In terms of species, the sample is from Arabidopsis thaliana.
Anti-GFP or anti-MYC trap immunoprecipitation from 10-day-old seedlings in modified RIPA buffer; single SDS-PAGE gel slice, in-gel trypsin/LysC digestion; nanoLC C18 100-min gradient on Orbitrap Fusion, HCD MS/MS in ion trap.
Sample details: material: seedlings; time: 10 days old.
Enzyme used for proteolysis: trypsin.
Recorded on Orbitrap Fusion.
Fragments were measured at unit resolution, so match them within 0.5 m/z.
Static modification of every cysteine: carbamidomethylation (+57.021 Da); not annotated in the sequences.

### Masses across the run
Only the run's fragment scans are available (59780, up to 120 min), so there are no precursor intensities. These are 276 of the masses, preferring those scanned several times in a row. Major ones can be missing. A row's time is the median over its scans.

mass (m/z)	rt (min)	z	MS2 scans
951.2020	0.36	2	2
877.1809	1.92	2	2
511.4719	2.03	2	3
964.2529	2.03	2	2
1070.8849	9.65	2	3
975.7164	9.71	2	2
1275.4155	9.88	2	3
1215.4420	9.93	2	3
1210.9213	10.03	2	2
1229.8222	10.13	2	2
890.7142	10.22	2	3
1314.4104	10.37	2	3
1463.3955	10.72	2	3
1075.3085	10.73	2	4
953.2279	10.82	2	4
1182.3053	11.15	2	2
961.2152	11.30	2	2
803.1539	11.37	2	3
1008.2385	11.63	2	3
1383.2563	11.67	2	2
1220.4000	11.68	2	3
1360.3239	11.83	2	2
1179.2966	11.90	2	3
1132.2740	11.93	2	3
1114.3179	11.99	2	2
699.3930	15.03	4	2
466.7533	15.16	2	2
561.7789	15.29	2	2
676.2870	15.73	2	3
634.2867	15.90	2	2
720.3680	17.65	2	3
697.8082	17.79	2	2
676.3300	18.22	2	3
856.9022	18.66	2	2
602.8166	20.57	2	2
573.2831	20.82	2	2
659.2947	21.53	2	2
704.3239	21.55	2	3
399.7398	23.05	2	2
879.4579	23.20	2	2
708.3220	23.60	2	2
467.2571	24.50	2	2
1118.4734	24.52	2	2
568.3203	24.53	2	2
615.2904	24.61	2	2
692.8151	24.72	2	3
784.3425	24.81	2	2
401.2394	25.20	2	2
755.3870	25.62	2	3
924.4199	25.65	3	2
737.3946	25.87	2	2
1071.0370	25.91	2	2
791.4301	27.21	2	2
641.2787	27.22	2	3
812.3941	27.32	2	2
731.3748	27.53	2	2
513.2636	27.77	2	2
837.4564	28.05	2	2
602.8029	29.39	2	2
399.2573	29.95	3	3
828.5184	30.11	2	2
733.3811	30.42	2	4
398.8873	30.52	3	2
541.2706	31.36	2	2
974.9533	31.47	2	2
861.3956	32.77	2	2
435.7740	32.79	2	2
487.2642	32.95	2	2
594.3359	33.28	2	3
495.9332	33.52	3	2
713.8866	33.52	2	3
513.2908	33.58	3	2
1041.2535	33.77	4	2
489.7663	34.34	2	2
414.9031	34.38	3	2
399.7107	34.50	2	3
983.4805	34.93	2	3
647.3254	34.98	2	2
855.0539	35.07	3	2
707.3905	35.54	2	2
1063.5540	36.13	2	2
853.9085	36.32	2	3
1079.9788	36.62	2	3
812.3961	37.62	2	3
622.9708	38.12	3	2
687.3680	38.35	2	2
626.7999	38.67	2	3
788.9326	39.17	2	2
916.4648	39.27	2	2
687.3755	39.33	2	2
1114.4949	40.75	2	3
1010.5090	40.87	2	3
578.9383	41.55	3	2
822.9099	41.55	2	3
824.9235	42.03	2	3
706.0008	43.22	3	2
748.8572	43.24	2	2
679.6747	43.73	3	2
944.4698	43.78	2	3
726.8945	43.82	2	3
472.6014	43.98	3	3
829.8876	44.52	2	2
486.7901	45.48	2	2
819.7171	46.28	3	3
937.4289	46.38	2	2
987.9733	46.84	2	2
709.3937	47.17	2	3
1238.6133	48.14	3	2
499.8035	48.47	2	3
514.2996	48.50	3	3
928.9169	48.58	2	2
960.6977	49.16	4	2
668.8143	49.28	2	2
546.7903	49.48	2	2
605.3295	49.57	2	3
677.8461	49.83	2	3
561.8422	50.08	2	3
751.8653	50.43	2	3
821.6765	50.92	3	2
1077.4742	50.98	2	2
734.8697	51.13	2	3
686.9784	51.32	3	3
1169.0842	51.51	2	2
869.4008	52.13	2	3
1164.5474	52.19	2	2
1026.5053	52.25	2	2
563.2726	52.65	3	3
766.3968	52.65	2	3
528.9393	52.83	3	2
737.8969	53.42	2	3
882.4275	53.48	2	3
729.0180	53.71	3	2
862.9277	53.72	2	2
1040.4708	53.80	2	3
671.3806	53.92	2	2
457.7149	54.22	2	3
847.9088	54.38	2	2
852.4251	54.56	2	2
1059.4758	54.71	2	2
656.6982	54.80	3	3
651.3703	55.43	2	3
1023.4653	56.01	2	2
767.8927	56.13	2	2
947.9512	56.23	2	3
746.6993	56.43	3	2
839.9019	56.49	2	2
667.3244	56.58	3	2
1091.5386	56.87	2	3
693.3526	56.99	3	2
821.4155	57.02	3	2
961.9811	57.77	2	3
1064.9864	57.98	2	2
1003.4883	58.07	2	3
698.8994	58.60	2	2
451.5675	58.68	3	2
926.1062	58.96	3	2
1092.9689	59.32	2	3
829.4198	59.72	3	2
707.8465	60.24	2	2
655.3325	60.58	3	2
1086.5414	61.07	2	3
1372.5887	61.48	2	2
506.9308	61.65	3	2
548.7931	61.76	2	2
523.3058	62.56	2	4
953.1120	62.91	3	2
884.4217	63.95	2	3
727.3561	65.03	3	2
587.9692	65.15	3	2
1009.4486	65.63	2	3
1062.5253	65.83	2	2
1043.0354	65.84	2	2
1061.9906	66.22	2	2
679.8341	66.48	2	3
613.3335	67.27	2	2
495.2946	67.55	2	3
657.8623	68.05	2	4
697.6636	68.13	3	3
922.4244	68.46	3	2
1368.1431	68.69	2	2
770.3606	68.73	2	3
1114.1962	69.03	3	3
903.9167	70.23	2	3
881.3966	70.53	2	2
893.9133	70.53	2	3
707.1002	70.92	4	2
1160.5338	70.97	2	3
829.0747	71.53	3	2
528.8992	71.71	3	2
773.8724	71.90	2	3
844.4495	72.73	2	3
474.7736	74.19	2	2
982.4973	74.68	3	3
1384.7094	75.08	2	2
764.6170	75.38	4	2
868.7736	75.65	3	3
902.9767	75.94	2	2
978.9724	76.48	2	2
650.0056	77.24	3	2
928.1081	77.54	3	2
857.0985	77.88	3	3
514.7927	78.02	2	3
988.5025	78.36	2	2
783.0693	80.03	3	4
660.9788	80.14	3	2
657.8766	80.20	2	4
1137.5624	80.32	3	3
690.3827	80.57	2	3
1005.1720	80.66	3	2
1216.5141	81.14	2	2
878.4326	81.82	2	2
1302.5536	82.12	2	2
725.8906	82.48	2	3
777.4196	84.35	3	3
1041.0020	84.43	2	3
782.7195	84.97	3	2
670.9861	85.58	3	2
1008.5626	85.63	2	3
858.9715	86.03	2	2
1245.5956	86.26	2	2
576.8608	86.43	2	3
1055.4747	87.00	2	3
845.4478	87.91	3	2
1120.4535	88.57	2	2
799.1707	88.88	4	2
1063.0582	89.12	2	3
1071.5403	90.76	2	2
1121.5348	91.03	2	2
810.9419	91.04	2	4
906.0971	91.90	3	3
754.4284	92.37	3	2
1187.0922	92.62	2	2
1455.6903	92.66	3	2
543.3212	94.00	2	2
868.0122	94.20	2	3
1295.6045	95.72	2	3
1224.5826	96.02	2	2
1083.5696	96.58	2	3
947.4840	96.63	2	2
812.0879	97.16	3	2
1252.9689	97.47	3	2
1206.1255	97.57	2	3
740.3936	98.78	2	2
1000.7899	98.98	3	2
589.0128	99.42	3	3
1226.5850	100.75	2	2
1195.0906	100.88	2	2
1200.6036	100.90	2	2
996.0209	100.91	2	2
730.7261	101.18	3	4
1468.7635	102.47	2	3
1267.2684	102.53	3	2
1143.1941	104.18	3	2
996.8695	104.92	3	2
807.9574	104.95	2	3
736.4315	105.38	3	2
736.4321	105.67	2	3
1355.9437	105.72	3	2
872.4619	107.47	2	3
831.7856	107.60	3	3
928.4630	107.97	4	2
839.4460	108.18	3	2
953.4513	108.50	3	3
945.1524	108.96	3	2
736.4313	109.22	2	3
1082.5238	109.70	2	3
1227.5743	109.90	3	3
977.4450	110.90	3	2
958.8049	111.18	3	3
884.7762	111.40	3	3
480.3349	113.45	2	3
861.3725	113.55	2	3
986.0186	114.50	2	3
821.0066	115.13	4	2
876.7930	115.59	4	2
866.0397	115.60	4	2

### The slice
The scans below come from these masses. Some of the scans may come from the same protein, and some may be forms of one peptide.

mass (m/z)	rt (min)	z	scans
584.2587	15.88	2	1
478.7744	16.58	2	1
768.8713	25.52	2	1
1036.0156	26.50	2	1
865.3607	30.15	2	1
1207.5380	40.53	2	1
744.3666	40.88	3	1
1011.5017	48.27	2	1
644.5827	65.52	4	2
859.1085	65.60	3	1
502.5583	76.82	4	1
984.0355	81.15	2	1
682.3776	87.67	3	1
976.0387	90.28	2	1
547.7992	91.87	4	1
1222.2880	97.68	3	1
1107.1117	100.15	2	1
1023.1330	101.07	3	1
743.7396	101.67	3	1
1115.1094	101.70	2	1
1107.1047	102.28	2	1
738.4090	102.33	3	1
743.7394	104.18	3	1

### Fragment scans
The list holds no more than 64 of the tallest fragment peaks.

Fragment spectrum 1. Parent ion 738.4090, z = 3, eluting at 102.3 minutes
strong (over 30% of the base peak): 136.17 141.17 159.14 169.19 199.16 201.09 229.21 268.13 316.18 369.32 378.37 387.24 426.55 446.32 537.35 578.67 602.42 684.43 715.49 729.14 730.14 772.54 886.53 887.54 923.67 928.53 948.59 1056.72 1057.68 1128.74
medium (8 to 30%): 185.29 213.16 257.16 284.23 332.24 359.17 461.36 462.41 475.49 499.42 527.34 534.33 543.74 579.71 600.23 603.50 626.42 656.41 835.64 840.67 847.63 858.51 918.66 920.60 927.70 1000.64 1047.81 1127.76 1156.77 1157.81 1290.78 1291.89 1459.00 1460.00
Suggested sequence: (+26.02)-AAVTPAFAPAYAGINGLGVSLAR
P(correct): 85%
Close rivals: something else, 15%
Source protein: Germin-like protein subfamily 3 member 3 (GER3, P94072)
Peak labels:
359.17  y3
446.32  y4
602.42  y6
715.49  y7
772.54  y8
886.53  y9
1056.72  y11
1127.76  y12
1290.78  y13
1459.00  y15
730.14  y15++
169.19  b2
268.13  b3
369.32  b4
185.29  b4++
537.35  b6
684.43  b7
462.41  b10++
543.74  b11++
229.21  y2-NH3
527.34  y5-H2O
141.17  a2
656.41  a7
136.17  Y immonium
603.50  y6 M+1
1291.89  y13 M+1

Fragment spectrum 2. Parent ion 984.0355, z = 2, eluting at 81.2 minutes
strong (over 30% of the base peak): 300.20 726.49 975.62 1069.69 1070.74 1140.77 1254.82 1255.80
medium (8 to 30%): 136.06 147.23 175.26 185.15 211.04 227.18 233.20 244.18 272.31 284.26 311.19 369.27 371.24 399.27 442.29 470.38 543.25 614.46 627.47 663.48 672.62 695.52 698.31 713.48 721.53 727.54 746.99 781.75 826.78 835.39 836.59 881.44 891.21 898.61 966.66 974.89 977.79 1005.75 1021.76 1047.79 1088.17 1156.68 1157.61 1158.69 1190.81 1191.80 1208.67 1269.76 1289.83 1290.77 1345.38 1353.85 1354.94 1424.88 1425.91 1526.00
Suggested sequence: GELAATAVNAPM(+15.99)VPLEVLR
P(correct): 99%
Source protein: D-3-phosphoglycerate dehydrogenase 3, chloroplastic (PGDH3, Q9LT69)
Peak labels:
175.26  y1
726.49  y6
1069.69  y9
1140.77  y10
1254.82  y11
1353.85  y12
1424.88  y13
1526.00  y14
891.21  y17++
300.20  b3
371.24  b4
442.29  b5
543.25  b6
614.46  b7
713.48  b8
898.61  b10
369.27  y3-H2O
695.52  b8-H2O
881.44  b10-NH3
272.31  a3
1070.74  y9 M+1
1255.80  y11 M+1
1354.94  y12 M+1
1425.91  y13 M+1

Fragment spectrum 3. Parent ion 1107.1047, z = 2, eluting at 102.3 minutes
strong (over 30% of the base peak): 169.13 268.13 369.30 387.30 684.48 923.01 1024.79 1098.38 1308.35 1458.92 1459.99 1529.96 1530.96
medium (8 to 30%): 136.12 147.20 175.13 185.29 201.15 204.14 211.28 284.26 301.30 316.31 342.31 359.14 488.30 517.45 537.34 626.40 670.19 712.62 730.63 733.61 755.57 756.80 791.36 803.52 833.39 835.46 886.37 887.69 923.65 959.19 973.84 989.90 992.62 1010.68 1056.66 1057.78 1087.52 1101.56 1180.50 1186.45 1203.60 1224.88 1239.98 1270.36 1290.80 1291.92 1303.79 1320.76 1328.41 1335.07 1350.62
Same neutral mass as scan 1, at another charge and at about the same time. Recurring here: that scan's b2, b3, b4, b6, b7, y11, y13 and y15.
Suggested sequence: (+26.02)-AAVTPAFAPAYAGINGLGVSLAR
P(correct): 90%
Source protein: Germin-like protein subfamily 3 member 3 (GER3, P94072)
Peak labels:
175.13  y1
1056.66  y11
1290.80  y13
1458.92  y15
1529.96  y16
923.01  y19++
973.84  y20++
169.13  b2
268.13  b3
369.30  b4
537.34  b6
684.48  b7
755.57  b8
923.65  b10
342.31  y3-NH3
1098.38  parent-H2O++
136.12  Y immonium
1291.92  y13 M+1
1459.99  y15 M+1
1530.96  y16 M+1

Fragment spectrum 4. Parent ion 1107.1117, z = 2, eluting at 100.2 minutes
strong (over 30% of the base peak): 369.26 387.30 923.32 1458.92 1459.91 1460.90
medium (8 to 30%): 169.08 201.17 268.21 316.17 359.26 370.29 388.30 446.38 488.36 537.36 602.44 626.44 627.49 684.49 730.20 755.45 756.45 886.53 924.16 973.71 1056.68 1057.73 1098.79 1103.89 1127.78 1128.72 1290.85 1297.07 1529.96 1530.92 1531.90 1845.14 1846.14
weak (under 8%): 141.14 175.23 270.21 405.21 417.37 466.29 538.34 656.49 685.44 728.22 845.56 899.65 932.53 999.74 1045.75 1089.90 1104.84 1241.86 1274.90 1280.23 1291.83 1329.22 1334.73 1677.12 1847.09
The same neutral mass as scan 1, at another charge, but 2 min earlier. Shared peaks include that scan's y4, y6, y9, y11, y12, y13, y15 and y15++.
Suggested sequence: (+26.02)-AAVTPAFAPAYAGINGLGVSLAR
P(correct): 90%
Source protein: Germin-like protein subfamily 3 member 3 (GER3, P94072)
Peak labels:
175.23  y1
359.26  y3
446.38  y4
602.44  y6
886.53  y9
999.74  y10
1056.68  y11
1127.78  y12
1290.85  y13
1458.92  y15
730.20  y15++
1529.96  y16
1677.12  y17
1845.14  y19
973.71  y20++
169.08  b2
268.21  b3
369.26  b4
466.29  b5
537.36  b6
684.49  b7
755.45  b8
141.14  a2
656.49  a7
923.32  y19++ or b10
370.29  b4 M+1
538.34  b6 M+1
685.44  b7 M+1
756.45  b8 M+1
1057.73  y11 M+1
1128.72  y12 M+1
1291.83  y13 M+1
1459.91  y15 M+1
1530.92  y16 M+1
1846.14  y19 M+1

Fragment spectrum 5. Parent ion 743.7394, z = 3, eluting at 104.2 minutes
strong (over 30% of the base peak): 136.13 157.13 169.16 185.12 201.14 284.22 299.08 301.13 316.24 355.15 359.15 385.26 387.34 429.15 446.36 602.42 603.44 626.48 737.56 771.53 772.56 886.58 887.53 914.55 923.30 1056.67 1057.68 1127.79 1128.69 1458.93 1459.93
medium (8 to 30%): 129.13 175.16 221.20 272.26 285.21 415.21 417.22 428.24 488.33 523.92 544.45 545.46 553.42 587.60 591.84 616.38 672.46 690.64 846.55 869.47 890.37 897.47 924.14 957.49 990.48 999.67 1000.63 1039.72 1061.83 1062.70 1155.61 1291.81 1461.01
Against scan 4, this peptide measures about 15.99 Da heavier. Recurring here: scan 4's y3, y4, y6, y9, y10, y11, y12 and y15. Moved by the same mass: scan 4's b2 to 185.12, b3 to 284.22, b4 to 385.26, b6 to 553.42, b8 to 771.53.
Suggested sequence: (+42.01)-AAVTPAFAPAYAGINGLGVSLAR
P(correct): 85%
Close rivals: something else, 15%
Source protein: Germin-like protein subfamily 3 member 3 (GER3, P94072)
Peak labels:
175.16  y1
359.15  y3
446.36  y4
545.46  y5
602.42  y6
772.56  y8
886.58  y9
999.67  y10
1056.67  y11
1127.79  y12
1458.93  y15
923.30  y19++
185.12  b2
284.22  b3
385.26  b4
553.42  b6
771.53  b8
587.60  b12++
428.24  y4-H2O
869.47  y9-NH3
1155.61  b12-H2O
157.13  a2 or y1-H2O
136.13  Y immonium
603.44  y6 M+1
887.53  y9 M+1
1128.69  y12 M+1
1459.93  y15 M+1

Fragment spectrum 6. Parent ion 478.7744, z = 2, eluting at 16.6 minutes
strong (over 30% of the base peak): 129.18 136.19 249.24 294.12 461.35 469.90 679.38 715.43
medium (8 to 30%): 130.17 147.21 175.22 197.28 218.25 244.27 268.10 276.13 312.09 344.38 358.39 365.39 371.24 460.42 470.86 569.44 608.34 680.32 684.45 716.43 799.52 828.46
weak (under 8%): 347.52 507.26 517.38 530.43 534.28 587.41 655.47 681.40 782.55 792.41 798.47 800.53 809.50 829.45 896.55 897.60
Suggested sequence: no confident match

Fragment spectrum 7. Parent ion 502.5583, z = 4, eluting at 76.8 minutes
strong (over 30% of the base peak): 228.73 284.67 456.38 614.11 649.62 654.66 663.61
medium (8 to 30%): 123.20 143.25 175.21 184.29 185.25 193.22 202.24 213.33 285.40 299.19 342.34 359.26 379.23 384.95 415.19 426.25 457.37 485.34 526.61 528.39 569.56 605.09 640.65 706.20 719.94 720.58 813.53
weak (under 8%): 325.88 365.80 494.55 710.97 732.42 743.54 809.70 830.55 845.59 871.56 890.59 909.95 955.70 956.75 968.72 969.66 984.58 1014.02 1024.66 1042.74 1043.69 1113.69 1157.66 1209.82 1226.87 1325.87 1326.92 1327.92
Suggested sequence: LVELLLHHSPSVLIPALR
P(correct): 99%
Source protein: Importin subunit alpha-1 (IMPA1, Q96321)
Peak labels:
175.21  y1
359.26  y3
456.38  y4
228.73  y4++
569.56  y5
285.40  y5++
213.33  b2
1042.74  b9
614.11  b11++
1325.87  b12
663.61  b12++
719.94  b13++
605.09  b11-H2O++
654.66  b12-H2O++
710.97  b13-H2O++
185.25  a2
457.37  y4 M+1
1043.69  b9 M+1

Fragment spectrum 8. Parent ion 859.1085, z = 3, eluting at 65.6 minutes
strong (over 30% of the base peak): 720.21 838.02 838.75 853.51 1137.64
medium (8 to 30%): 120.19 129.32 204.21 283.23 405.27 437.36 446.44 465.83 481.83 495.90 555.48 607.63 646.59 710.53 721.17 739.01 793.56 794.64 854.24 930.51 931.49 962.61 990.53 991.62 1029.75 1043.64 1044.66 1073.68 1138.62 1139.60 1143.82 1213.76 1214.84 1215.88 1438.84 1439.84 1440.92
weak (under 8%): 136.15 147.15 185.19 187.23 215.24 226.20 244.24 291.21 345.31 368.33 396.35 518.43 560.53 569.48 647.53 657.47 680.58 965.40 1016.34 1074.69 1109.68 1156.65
Suggested sequence: TLNRGDSM(+15.99)VFPQGLLHFQLNSGK
P(correct): 99%
Source protein: Germin-like protein subfamily 3 member 3 (GER3, P94072)
Peak labels:
147.15  y1
204.21  y2
291.21  y3
405.27  y4
518.43  y5
930.51  y8
465.83  y8++
1043.64  y9
1156.65  y10
1213.76  y11
607.63  y11++
1438.84  y13
720.21  y13++
215.24  b2
657.47  b6
446.44  b8++
990.53  b9
495.90  b9++
1137.64  b10
569.48  b10++
710.53  b13++
965.40  b17++
1029.75  b18++
1109.68  a10
793.56  y7 or y14++
853.51  parent-H2O+++
120.19  F immonium
931.49  y8 M+1
991.62  b9 M+1
1044.66  y9 M+1
1138.62  b10 M+1
1214.84  y11 M+1
1439.84  y13 M+1

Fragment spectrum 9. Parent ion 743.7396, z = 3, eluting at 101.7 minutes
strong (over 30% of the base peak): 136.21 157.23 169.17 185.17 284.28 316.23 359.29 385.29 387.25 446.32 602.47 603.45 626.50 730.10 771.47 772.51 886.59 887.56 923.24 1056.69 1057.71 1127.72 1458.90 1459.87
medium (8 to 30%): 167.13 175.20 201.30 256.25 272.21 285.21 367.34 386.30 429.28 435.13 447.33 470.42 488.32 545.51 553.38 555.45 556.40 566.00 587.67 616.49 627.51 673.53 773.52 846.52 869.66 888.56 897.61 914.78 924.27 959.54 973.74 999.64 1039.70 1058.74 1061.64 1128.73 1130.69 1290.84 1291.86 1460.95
The same precursor as scan 5, but 3 min earlier. The peaks in common include scan 5's y6, y8, y9, y10, y11, y12, y15 and y19++.
Suggested sequence: (+42.01)-AAVTPAFAPAYAGINGLGVSLAR
P(correct): 80%
Close rivals: something else, 20%
Source protein: Germin-like protein subfamily 3 member 3 (GER3, P94072), if the peptide is right
Peak labels:
175.20  y1
359.29  y3
446.32  y4
545.51  y5
602.47  y6
772.51  y8
886.59  y9
999.64  y10
1056.69  y11
1127.72  y12
1290.84  y13
1458.90  y15
730.10  y15++
923.24  y19++
973.74  y20++
185.17  b2
284.28  b3
385.29  b4
553.38  b6
771.47  b8
470.42  b10++
587.67  b12++
429.28  y4-NH3
1039.70  y11-NH3
555.45  y12-H2O++
167.13  b2-H2O
367.34  b4-H2O
256.25  a3
157.23  y1-H2O or a2
136.21  Y immonium
386.30  b4 M+1
447.33  y4 M+1
603.45  y6 M+1
773.52  y8 M+1
887.56  y9 M+1
1057.71  y11 M+1
1128.73  y12 M+1
1291.86  y13 M+1
1459.87  y15 M+1

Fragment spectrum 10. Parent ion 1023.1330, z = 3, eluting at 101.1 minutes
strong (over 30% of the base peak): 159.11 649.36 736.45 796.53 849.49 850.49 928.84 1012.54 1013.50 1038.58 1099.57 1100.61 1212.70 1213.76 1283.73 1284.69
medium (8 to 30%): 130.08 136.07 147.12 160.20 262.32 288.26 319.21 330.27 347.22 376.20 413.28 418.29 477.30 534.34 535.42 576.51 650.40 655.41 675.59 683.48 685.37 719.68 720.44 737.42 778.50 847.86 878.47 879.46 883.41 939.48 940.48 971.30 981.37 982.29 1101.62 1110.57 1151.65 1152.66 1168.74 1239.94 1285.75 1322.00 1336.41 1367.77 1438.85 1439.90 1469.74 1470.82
Suggested sequence: LIHSDDEEVLTDACWALSYLSDGTNDK
P(correct): 99%
Source protein: Importin subunit alpha-1 (IMPA1, Q96321)
Peak labels:
147.12  y1
262.32  y2
376.20  y3
477.30  y4
534.34  y5
649.36  y6
736.45  y7
849.49  y8
1012.54  y9
1099.57  y10
1212.70  y11
1283.73  y12
1469.74  y13
939.48  b8
1038.58  b9
1151.65  b10
576.51  b10++
1367.77  b12
1438.85  b13
928.84  b16++
130.08  y1-NH3
136.07  Y immonium
159.11  W immonium
535.42  y5 M+1
650.40  y6 M+1
737.42  y7 M+1
850.49  y8 M+1
1013.50  y9 M+1
1100.61  y10 M+1
1152.66  b10 M+1
1213.76  y11 M+1
1284.69  y12 M+1
1439.90  b13 M+1
1470.82  y13 M+1

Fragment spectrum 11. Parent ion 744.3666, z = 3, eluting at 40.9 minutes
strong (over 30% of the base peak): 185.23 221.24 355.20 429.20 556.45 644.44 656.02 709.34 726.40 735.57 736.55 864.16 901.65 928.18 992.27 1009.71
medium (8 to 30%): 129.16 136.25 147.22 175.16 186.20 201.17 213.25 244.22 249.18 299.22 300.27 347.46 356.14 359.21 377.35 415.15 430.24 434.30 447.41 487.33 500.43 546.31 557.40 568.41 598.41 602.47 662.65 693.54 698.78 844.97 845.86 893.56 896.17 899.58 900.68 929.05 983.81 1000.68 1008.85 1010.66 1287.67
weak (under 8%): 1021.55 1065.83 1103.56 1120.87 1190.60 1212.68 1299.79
Suggested sequence: TFQGAETTM(+15.99)QNLTVHPNIGR
P(correct): 99%
Source protein: Uncharacterized protein (AXX17_At3g44550, A0A178V8C7)
Peak labels:
175.16  y1
556.45  y5
693.54  y6
347.46  y6++
893.56  y8
447.41  y8++
1120.87  y10
698.78  y12++
864.16  y15++
899.58  y16++
928.18  y17++
992.27  y18++
1065.83  y19++
249.18  b2
377.35  b3
434.30  b4
735.57  b7
1000.68  b18++
1103.56  y10-NH3
359.21  b3-H2O
487.33  b5-H2O
221.24  a2
557.40  y5 M+1
736.55  b7 M+1

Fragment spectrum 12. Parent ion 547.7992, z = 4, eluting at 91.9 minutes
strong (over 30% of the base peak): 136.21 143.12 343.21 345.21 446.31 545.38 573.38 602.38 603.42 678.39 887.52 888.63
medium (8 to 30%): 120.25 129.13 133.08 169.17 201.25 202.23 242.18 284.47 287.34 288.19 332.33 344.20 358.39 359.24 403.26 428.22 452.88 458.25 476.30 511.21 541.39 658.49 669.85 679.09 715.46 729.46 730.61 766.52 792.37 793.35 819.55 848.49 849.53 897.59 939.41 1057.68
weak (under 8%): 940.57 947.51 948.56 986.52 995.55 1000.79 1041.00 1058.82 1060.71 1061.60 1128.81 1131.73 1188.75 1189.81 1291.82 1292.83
Relative to scan 1, this peptide measures about 25.04 Da lighter. Recurring here: scan 1's y3, y4, y6 and y7.
Suggested sequence: AAVTPAFAPAYAGIN(+0.98)GLGVSLAR
P(correct): 95%
Source protein: Germin-like protein subfamily 3 member 3 (GER3, P94072)
Peak labels:
359.24  y3
446.31  y4
545.38  y5
602.38  y6
715.46  y7
358.39  y7++
887.52  y9
1000.79  y10
1057.68  y11
1128.81  y12
1291.82  y13
143.12  b2
242.18  b3
343.21  b4
511.21  b6
658.49  b7
729.46  b8
897.59  b10
1060.71  b11
1131.73  b12
1188.75  b13
428.22  y4-H2O
120.25  F immonium
136.21  Y immonium
603.42  y6 M+1
888.63  y9 M+1
1058.82  y11 M+1
1189.81  b13 M+1
1292.83  y13 M+1

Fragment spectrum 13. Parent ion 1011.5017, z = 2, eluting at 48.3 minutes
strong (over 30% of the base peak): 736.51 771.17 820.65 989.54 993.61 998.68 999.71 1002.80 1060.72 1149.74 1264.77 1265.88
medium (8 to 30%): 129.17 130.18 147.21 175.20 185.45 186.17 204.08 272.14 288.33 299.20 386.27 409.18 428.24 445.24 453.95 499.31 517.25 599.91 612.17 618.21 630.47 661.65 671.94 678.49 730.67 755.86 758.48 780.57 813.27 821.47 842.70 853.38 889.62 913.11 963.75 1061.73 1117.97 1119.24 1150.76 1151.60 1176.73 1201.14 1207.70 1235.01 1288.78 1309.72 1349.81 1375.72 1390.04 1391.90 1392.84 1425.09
Suggested sequence: EGMQALQGFPSASAASVDKK
P(correct): 90%
Source protein: Importin subunit alpha-1 (IMPA1, Q96321)
Peak labels:
147.21  y1
963.75  y10
1060.72  y11
1207.70  y12
1264.77  y13
1392.84  y14
853.38  y17++
517.25  b5
630.47  b6
758.48  b7
1375.72  b14
129.17  y1-H2O
428.24  b4-H2O
499.31  b5-H2O
1002.80  parent-H2O++
1061.73  y11 M+1
1265.88  y13 M+1

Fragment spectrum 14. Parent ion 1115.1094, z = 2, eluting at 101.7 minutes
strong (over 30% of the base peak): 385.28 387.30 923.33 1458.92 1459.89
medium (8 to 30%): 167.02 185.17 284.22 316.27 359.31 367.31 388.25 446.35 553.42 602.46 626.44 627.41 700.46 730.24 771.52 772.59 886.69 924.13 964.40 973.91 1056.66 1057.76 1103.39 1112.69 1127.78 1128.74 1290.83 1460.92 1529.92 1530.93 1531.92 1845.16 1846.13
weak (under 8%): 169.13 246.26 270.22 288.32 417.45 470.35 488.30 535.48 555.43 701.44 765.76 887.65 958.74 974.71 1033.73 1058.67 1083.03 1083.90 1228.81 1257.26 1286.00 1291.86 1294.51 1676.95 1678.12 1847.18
Same neutral mass as scan 5, at another charge, but 2 min earlier. The peaks in common include that scan's y4, y6, y8, y9, y11, y12, y15 and y19++.
Suggested sequence: (+42.01)-AAVTPAFAPAYAGINGLGVSLAR
P(correct): 85%
Close rivals: something else, 15%
Source protein: Germin-like protein subfamily 3 member 3 (GER3, P94072)
Peak labels:
246.26  y2
359.31  y3
446.35  y4
602.46  y6
772.59  y8
886.69  y9
1056.66  y11
1127.78  y12
1290.83  y13
1458.92  y15
730.24  y15++
1529.92  y16
765.76  y16++
1676.95  y17
1845.16  y19
923.33  y19++
973.91  y20++
185.17  b2
284.22  b3
385.28  b4
553.42  b6
700.46  b7
771.52  b8
555.43  y12-H2O++
167.02  b2-H2O
367.31  b4-H2O
535.48  b6-H2O
701.44  b7 M+1
887.65  y9 M+1
1057.76  y11 M+1
1128.74  y12 M+1
1291.86  y13 M+1
1459.89  y15 M+1
1530.93  y16 M+1
1678.12  y17 M+1
1846.13  y19 M+1

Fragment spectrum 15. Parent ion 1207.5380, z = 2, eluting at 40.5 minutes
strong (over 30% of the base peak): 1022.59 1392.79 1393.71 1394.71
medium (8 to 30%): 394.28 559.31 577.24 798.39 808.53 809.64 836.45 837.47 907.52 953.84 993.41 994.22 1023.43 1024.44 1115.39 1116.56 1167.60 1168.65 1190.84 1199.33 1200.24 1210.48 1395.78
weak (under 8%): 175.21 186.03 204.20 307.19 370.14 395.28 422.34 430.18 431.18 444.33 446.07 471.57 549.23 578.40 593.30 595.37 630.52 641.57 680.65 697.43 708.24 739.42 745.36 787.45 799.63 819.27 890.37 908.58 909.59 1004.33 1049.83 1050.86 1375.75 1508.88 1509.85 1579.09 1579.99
Suggested sequence: SVQDFCVADPKGPQSPSGYSCK
P(correct): 90%
Source protein: Germin-like protein subfamily 3 member 3 (GER3, P94072)
Peak labels:
307.19  y2
394.28  y3
798.39  y7
1167.60  y11
1392.79  y13
993.41  y18++
430.18  b4
577.24  b5
836.45  b7
907.52  b8
1022.59  b9
1375.75  y13-NH3
559.31  b5-H2O
819.27  b7-NH3
890.37  b8-NH3
808.53  a7
395.28  y3 M+1
578.40  b5 M+1
837.47  b7 M+1
908.58  b8 M+1
1023.43  b9 M+1

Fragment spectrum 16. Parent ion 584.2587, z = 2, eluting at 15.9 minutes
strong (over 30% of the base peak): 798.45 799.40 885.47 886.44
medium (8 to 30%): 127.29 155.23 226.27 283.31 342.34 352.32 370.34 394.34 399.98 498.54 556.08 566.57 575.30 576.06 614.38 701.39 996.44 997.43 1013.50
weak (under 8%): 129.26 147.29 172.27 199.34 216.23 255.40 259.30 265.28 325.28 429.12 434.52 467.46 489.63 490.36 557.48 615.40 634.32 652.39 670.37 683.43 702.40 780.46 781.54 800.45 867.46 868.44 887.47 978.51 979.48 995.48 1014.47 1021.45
Suggested sequence: GPQSPSGYSCK
P(correct): 99%
Source protein: Germin-like protein subfamily 3 member 3 (GER3, P94072)
Peak labels:
147.29  y1
394.34  y3
557.48  y4
614.38  y5
701.39  y6
798.45  y7
399.98  y7++
885.47  y8
1013.50  y9
556.08  y10++
155.23  b2
283.31  b3
370.34  b4
1021.45  b10
129.26  y1-H2O
683.43  y6-H2O
780.46  y7-H2O
867.46  y8-H2O
995.48  y9-H2O
996.44  y9-NH3
498.54  y9-H2O++
265.28  b3-H2O
352.32  b4-H2O
127.29  a2
255.40  a3
342.34  a4 or y6-H2O++
575.30  parent-H2O++
615.40  y5 M+1
702.40  y6 M+1
781.54  y7-H2O M+1
799.40  y7 M+1
886.44  y8 M+1
997.43  y9-NH3 M+1
1014.47  y9 M+1

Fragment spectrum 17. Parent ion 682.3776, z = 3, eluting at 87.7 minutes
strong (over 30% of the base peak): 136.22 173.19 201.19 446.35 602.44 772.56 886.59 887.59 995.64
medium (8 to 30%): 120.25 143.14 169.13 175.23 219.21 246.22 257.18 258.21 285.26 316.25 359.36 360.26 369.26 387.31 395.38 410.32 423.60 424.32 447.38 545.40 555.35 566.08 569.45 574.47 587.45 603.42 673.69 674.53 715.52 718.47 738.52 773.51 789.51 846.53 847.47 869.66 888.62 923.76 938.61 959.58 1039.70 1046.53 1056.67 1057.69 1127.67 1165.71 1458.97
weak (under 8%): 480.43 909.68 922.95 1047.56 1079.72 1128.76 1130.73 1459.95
Compared with scan 12, this peptide measures about 143.06 Da lighter. Shared peaks include that scan's y3, y4, y5, y6 and y7.
Suggested sequence: VTPAFAPAYAGINGLGVSLAR
P(correct): 99%
Source protein: Germin-like protein subfamily 3 member 3 (GER3, P94072)
Peak labels:
175.23  y1
246.22  y2
359.36  y3
446.35  y4
545.40  y5
602.44  y6
715.52  y7
772.56  y8
886.59  y9
1056.67  y11
1127.67  y12
1458.97  y15
922.95  y19++
201.19  b2
369.26  b4
587.45  b6
1046.53  b11
1039.70  y11-NH3
555.35  y12-H2O++
569.45  b6-H2O
173.19  a2
120.25  F immonium
136.22  Y immonium
447.38  y4 M+1
603.42  y6 M+1
773.51  y8 M+1
887.59  y9 M+1
1047.56  b11 M+1
1057.69  y11 M+1
1128.76  y12 M+1
1459.95  y15 M+1

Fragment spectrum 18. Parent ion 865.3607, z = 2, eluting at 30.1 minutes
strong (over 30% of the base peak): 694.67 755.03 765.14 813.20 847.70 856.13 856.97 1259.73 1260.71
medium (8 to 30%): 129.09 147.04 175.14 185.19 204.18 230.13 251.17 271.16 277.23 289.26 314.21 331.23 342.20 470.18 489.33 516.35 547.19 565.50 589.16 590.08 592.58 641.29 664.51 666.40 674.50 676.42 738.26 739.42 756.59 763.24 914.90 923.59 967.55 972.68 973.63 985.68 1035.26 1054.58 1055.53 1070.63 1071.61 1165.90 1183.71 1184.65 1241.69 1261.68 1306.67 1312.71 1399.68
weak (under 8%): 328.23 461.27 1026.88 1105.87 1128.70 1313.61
Suggested sequence: NDTSEESFGSCNINR
P(correct): 99%
Source protein: Protein Ycf2 (ycf2-A, P56786)
Peak labels:
175.14  y1
289.26  y2
516.35  y4
1183.71  y10
592.58  y10++
1312.71  y11
1399.68  y12
230.13  b2
331.23  b3
547.19  b5
271.16  y2-H2O
314.21  b3-NH3
676.42  y5 or b6
763.24  b7 or y6
967.55  y8 or b9
1054.58  y9 or b10
856.13  parent-H2O++
1184.65  y10 M+1
1313.61  y11 M+1

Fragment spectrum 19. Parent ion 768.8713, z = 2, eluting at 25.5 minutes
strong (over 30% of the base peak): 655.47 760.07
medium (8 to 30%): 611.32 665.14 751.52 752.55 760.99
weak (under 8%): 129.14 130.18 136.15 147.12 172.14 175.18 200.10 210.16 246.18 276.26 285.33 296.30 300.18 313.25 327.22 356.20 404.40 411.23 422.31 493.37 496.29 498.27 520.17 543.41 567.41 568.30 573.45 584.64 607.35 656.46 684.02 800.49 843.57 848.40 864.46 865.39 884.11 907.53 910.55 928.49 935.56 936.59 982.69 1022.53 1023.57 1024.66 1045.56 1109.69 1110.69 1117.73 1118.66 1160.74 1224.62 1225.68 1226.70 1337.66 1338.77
Suggested sequence: QALDSSASGLNAM(+15.99)QK
P(correct): 99%
Source protein: Uncharacterized protein (AXX17_At3g44550, A0A178V8C7)
Peak labels:
147.12  y1
422.31  y3
493.37  y4
607.35  y5
864.46  y8
935.56  y9
1022.53  y10
1109.69  y11
1224.62  y12
1337.66  y13
200.10  b2
313.25  b3
129.14  y1-H2O
411.23  b4-NH3
498.27  b5-NH3
655.47  b7-H2O
172.14  a2
760.07  parent-H2O++
865.39  y8 M+1
936.59  y9 M+1
1110.69  y11 M+1
1225.68  y12 M+1
1338.77  y13 M+1

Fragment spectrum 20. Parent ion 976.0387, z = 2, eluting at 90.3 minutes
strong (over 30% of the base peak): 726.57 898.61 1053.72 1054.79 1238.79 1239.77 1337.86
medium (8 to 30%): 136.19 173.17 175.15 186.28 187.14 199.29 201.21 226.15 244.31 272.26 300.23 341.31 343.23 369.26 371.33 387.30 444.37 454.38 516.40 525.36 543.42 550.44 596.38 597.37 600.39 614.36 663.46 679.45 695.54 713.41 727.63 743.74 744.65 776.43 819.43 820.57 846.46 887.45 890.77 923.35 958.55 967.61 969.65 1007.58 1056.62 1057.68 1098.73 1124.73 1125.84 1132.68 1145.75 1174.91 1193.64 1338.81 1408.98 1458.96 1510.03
Compared with scan 2, this peptide measures about 15.99 Da lighter. Shared peaks include that scan's b3, b4, b6, b7, b8, b10, y1 and y6. Shifted by that mass: that scan's y9 to 1053.72, y10 to 1124.73, y11 to 1238.79, y12 to 1337.86, y13 to 1408.98.
Suggested sequence: GELAATAVNAPMVPLEVLR
P(correct): 99%
Source protein: D-3-phosphoglycerate dehydrogenase 3, chloroplastic (PGDH3, Q9LT69)
Peak labels:
175.15  y1
387.30  y3
516.40  y4
726.57  y6
1053.72  y9
1124.73  y10
1238.79  y11
1337.86  y12
1408.98  y13
1510.03  y14
187.14  b2
300.23  b3
371.33  b4
543.42  b6
614.36  b7
713.41  b8
898.61  b10
369.26  y3-H2O
525.36  b6-H2O
596.38  b7-H2O
695.54  b8-H2O
272.26  a3
343.23  a4
727.63  y6 M+1
1054.79  y9 M+1
1125.84  y10 M+1
1239.77  y11 M+1
1338.81  y12 M+1

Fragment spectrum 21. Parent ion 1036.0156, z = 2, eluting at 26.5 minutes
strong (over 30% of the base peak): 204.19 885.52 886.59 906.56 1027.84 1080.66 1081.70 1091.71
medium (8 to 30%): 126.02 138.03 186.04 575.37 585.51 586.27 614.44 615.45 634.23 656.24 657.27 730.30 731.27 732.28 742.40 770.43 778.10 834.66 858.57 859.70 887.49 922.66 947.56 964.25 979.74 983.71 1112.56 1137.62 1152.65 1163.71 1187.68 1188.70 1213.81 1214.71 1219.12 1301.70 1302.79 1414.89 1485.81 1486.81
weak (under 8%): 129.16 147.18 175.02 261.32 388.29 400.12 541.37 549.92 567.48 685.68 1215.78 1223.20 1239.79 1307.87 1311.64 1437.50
Suggested sequence: KEAAWAISNATSGGSHDQIK
P(correct): 90%
Source protein: Importin subunit alpha-1 (IMPA1, Q96321)
Peak labels:
147.18  y1
388.29  y3
1301.70  y13
1414.89  y14
1485.81  y15
400.12  b4
586.27  b5
657.27  b6
770.43  b7
906.56  b18++
129.16  y1-H2O
742.40  a7
1302.79  y13 M+1
1486.81  y15 M+1

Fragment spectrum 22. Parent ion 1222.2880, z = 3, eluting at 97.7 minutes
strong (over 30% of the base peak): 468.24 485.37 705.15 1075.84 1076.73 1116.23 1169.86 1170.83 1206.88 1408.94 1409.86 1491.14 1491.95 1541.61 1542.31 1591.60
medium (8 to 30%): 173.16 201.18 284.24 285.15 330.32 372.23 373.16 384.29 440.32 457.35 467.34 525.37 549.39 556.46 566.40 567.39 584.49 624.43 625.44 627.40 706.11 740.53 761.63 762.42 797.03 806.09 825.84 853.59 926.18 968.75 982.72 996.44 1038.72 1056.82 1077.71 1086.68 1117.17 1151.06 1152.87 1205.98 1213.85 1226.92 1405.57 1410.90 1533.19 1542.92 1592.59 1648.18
Suggested sequence: TVGNIVTGDDIQTQCVINSGALPCLANLLTQNHK
P(correct): 99%
Source protein: Importin subunit alpha-1 (IMPA1, Q96321)
Peak labels:
284.24  y2
627.40  y5
740.53  y6
853.59  y7
1038.72  y9
1408.94  y12
705.15  y12++
761.63  y13++
797.03  y14++
825.84  y15++
926.18  y17++
982.72  y18++
1226.92  y22++
1491.14  y27++
1541.61  y28++
201.18  b2
372.23  b4
485.37  b5
584.49  b6
1213.85  b12
467.34  b5-H2O
468.24  b5-NH3
566.40  b6-H2O
173.16  a2
457.35  a5
556.46  a6
1409.86  y12 M+1

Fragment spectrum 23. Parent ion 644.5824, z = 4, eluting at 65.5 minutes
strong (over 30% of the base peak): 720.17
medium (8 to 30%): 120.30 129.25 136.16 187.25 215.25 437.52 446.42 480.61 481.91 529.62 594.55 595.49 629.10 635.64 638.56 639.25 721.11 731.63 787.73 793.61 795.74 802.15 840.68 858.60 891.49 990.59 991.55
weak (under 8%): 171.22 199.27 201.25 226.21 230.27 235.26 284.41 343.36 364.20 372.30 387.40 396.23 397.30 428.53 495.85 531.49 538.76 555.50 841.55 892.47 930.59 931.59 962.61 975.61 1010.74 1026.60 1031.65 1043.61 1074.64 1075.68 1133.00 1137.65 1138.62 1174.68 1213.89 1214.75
Same neutral mass as scan 8, at another charge and at about the same time. Shared peaks include that scan's b8++, b9, b9++, b10, y8, y9, y11 and y13++.
Suggested sequence: TLNRGDSM(+15.99)VFPQGLLHFQLNSGK
P(correct): 90%
Source protein: Germin-like protein subfamily 3 member 3 (GER3, P94072)
Peak labels:
930.59  y8
1043.61  y9
1213.89  y11
720.17  y13++
480.61  y13+++
529.62  y14+++
215.25  b2
891.49  b8
446.42  b8++
990.59  b9
495.85  b9++
1137.65  b10
129.25  y1-H2O
387.40  y4-H2O
1026.60  y9-NH3
187.25  a2 or y2-NH3
793.61  y7 or y14++
120.30  F immonium
892.47  b8 M+1
931.59  y8 M+1
991.55  b9 M+1
1138.62  b10 M+1
1214.75  y11 M+1

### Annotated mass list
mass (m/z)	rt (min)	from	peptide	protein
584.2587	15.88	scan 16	GPQSPSGYSCK	GER3
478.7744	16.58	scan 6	unknown	-
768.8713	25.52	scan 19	QALDSSASGLNAM(+15.99)QK	Uncharacterized protein (A0A178V8C7)
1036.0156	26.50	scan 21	KEAAWAISNATSGGSHDQIK	IMPA1
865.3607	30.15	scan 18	NDTSEESFGSCNINR	ycf2-A
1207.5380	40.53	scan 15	SVQDFCVADPKGPQSPSGYSCK	GER3
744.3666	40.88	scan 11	TFQGAETTM(+15.99)QNLTVHPNIGR	Uncharacterized protein (A0A178V8C7)
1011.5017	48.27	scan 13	EGMQALQGFPSASAASVDKK	IMPA1
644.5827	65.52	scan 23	TLNRGDSM(+15.99)VFPQGLLHFQLNSGK	GER3
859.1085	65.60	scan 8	TLNRGDSM(+15.99)VFPQGLLHFQLNSGK	GER3
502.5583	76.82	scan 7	LVELLLHHSPSVLIPALR	IMPA1
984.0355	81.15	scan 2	GELAATAVNAPM(+15.99)VPLEVLR	PGDH3
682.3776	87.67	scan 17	VTPAFAPAYAGINGLGVSLAR	GER3
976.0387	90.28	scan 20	GELAATAVNAPMVPLEVLR	PGDH3
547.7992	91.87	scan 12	AAVTPAFAPAYAGIN(+0.98)GLGVSLAR	GER3
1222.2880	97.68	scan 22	TVGNIVTGDDIQTQCVINSGALPCLANLLTQNHK	IMPA1
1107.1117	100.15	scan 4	(+26.02)-AAVTPAFAPAYAGINGLGVSLAR	GER3
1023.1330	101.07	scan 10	LIHSDDEEVLTDACWALSYLSDGTNDK	IMPA1
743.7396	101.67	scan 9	(+42.01)-AAVTPAFAPAYAGINGLGVSLAR (uncertain)	GER3, if the peptide is right
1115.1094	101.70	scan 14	(+42.01)-AAVTPAFAPAYAGINGLGVSLAR	GER3
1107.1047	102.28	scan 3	(+26.02)-AAVTPAFAPAYAGINGLGVSLAR	GER3
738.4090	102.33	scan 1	(+26.02)-AAVTPAFAPAYAGINGLGVSLAR	GER3
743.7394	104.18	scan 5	(+42.01)-AAVTPAFAPAYAGINGLGVSLAR	GER3

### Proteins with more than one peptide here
- Scans 1, 3, 4, 5, 8, 12, 14, 15, 16, 17 and 23: 5 peptides of Germin-like protein subfamily 3 member 3 (GER3, P94072). These scans cover residues 21-42, 69-91 and 134-156 of its 211 residues. Scan 9 may belong here too.
- Scans 7, 10, 13, 21 and 22: 5 peptides of Importin subunit alpha-1 (IMPA1, Q96321). These scans cover residues 51-70, 250-276, 289-340 and 387-406 of its 532 residues.
- Scans 11 and 19: 2 peptides of Uncharacterized protein (AXX17_At3g44550, A0A178V8C7). These scans cover residues 1101-1120 and 1435-1449 of its 2221 residues.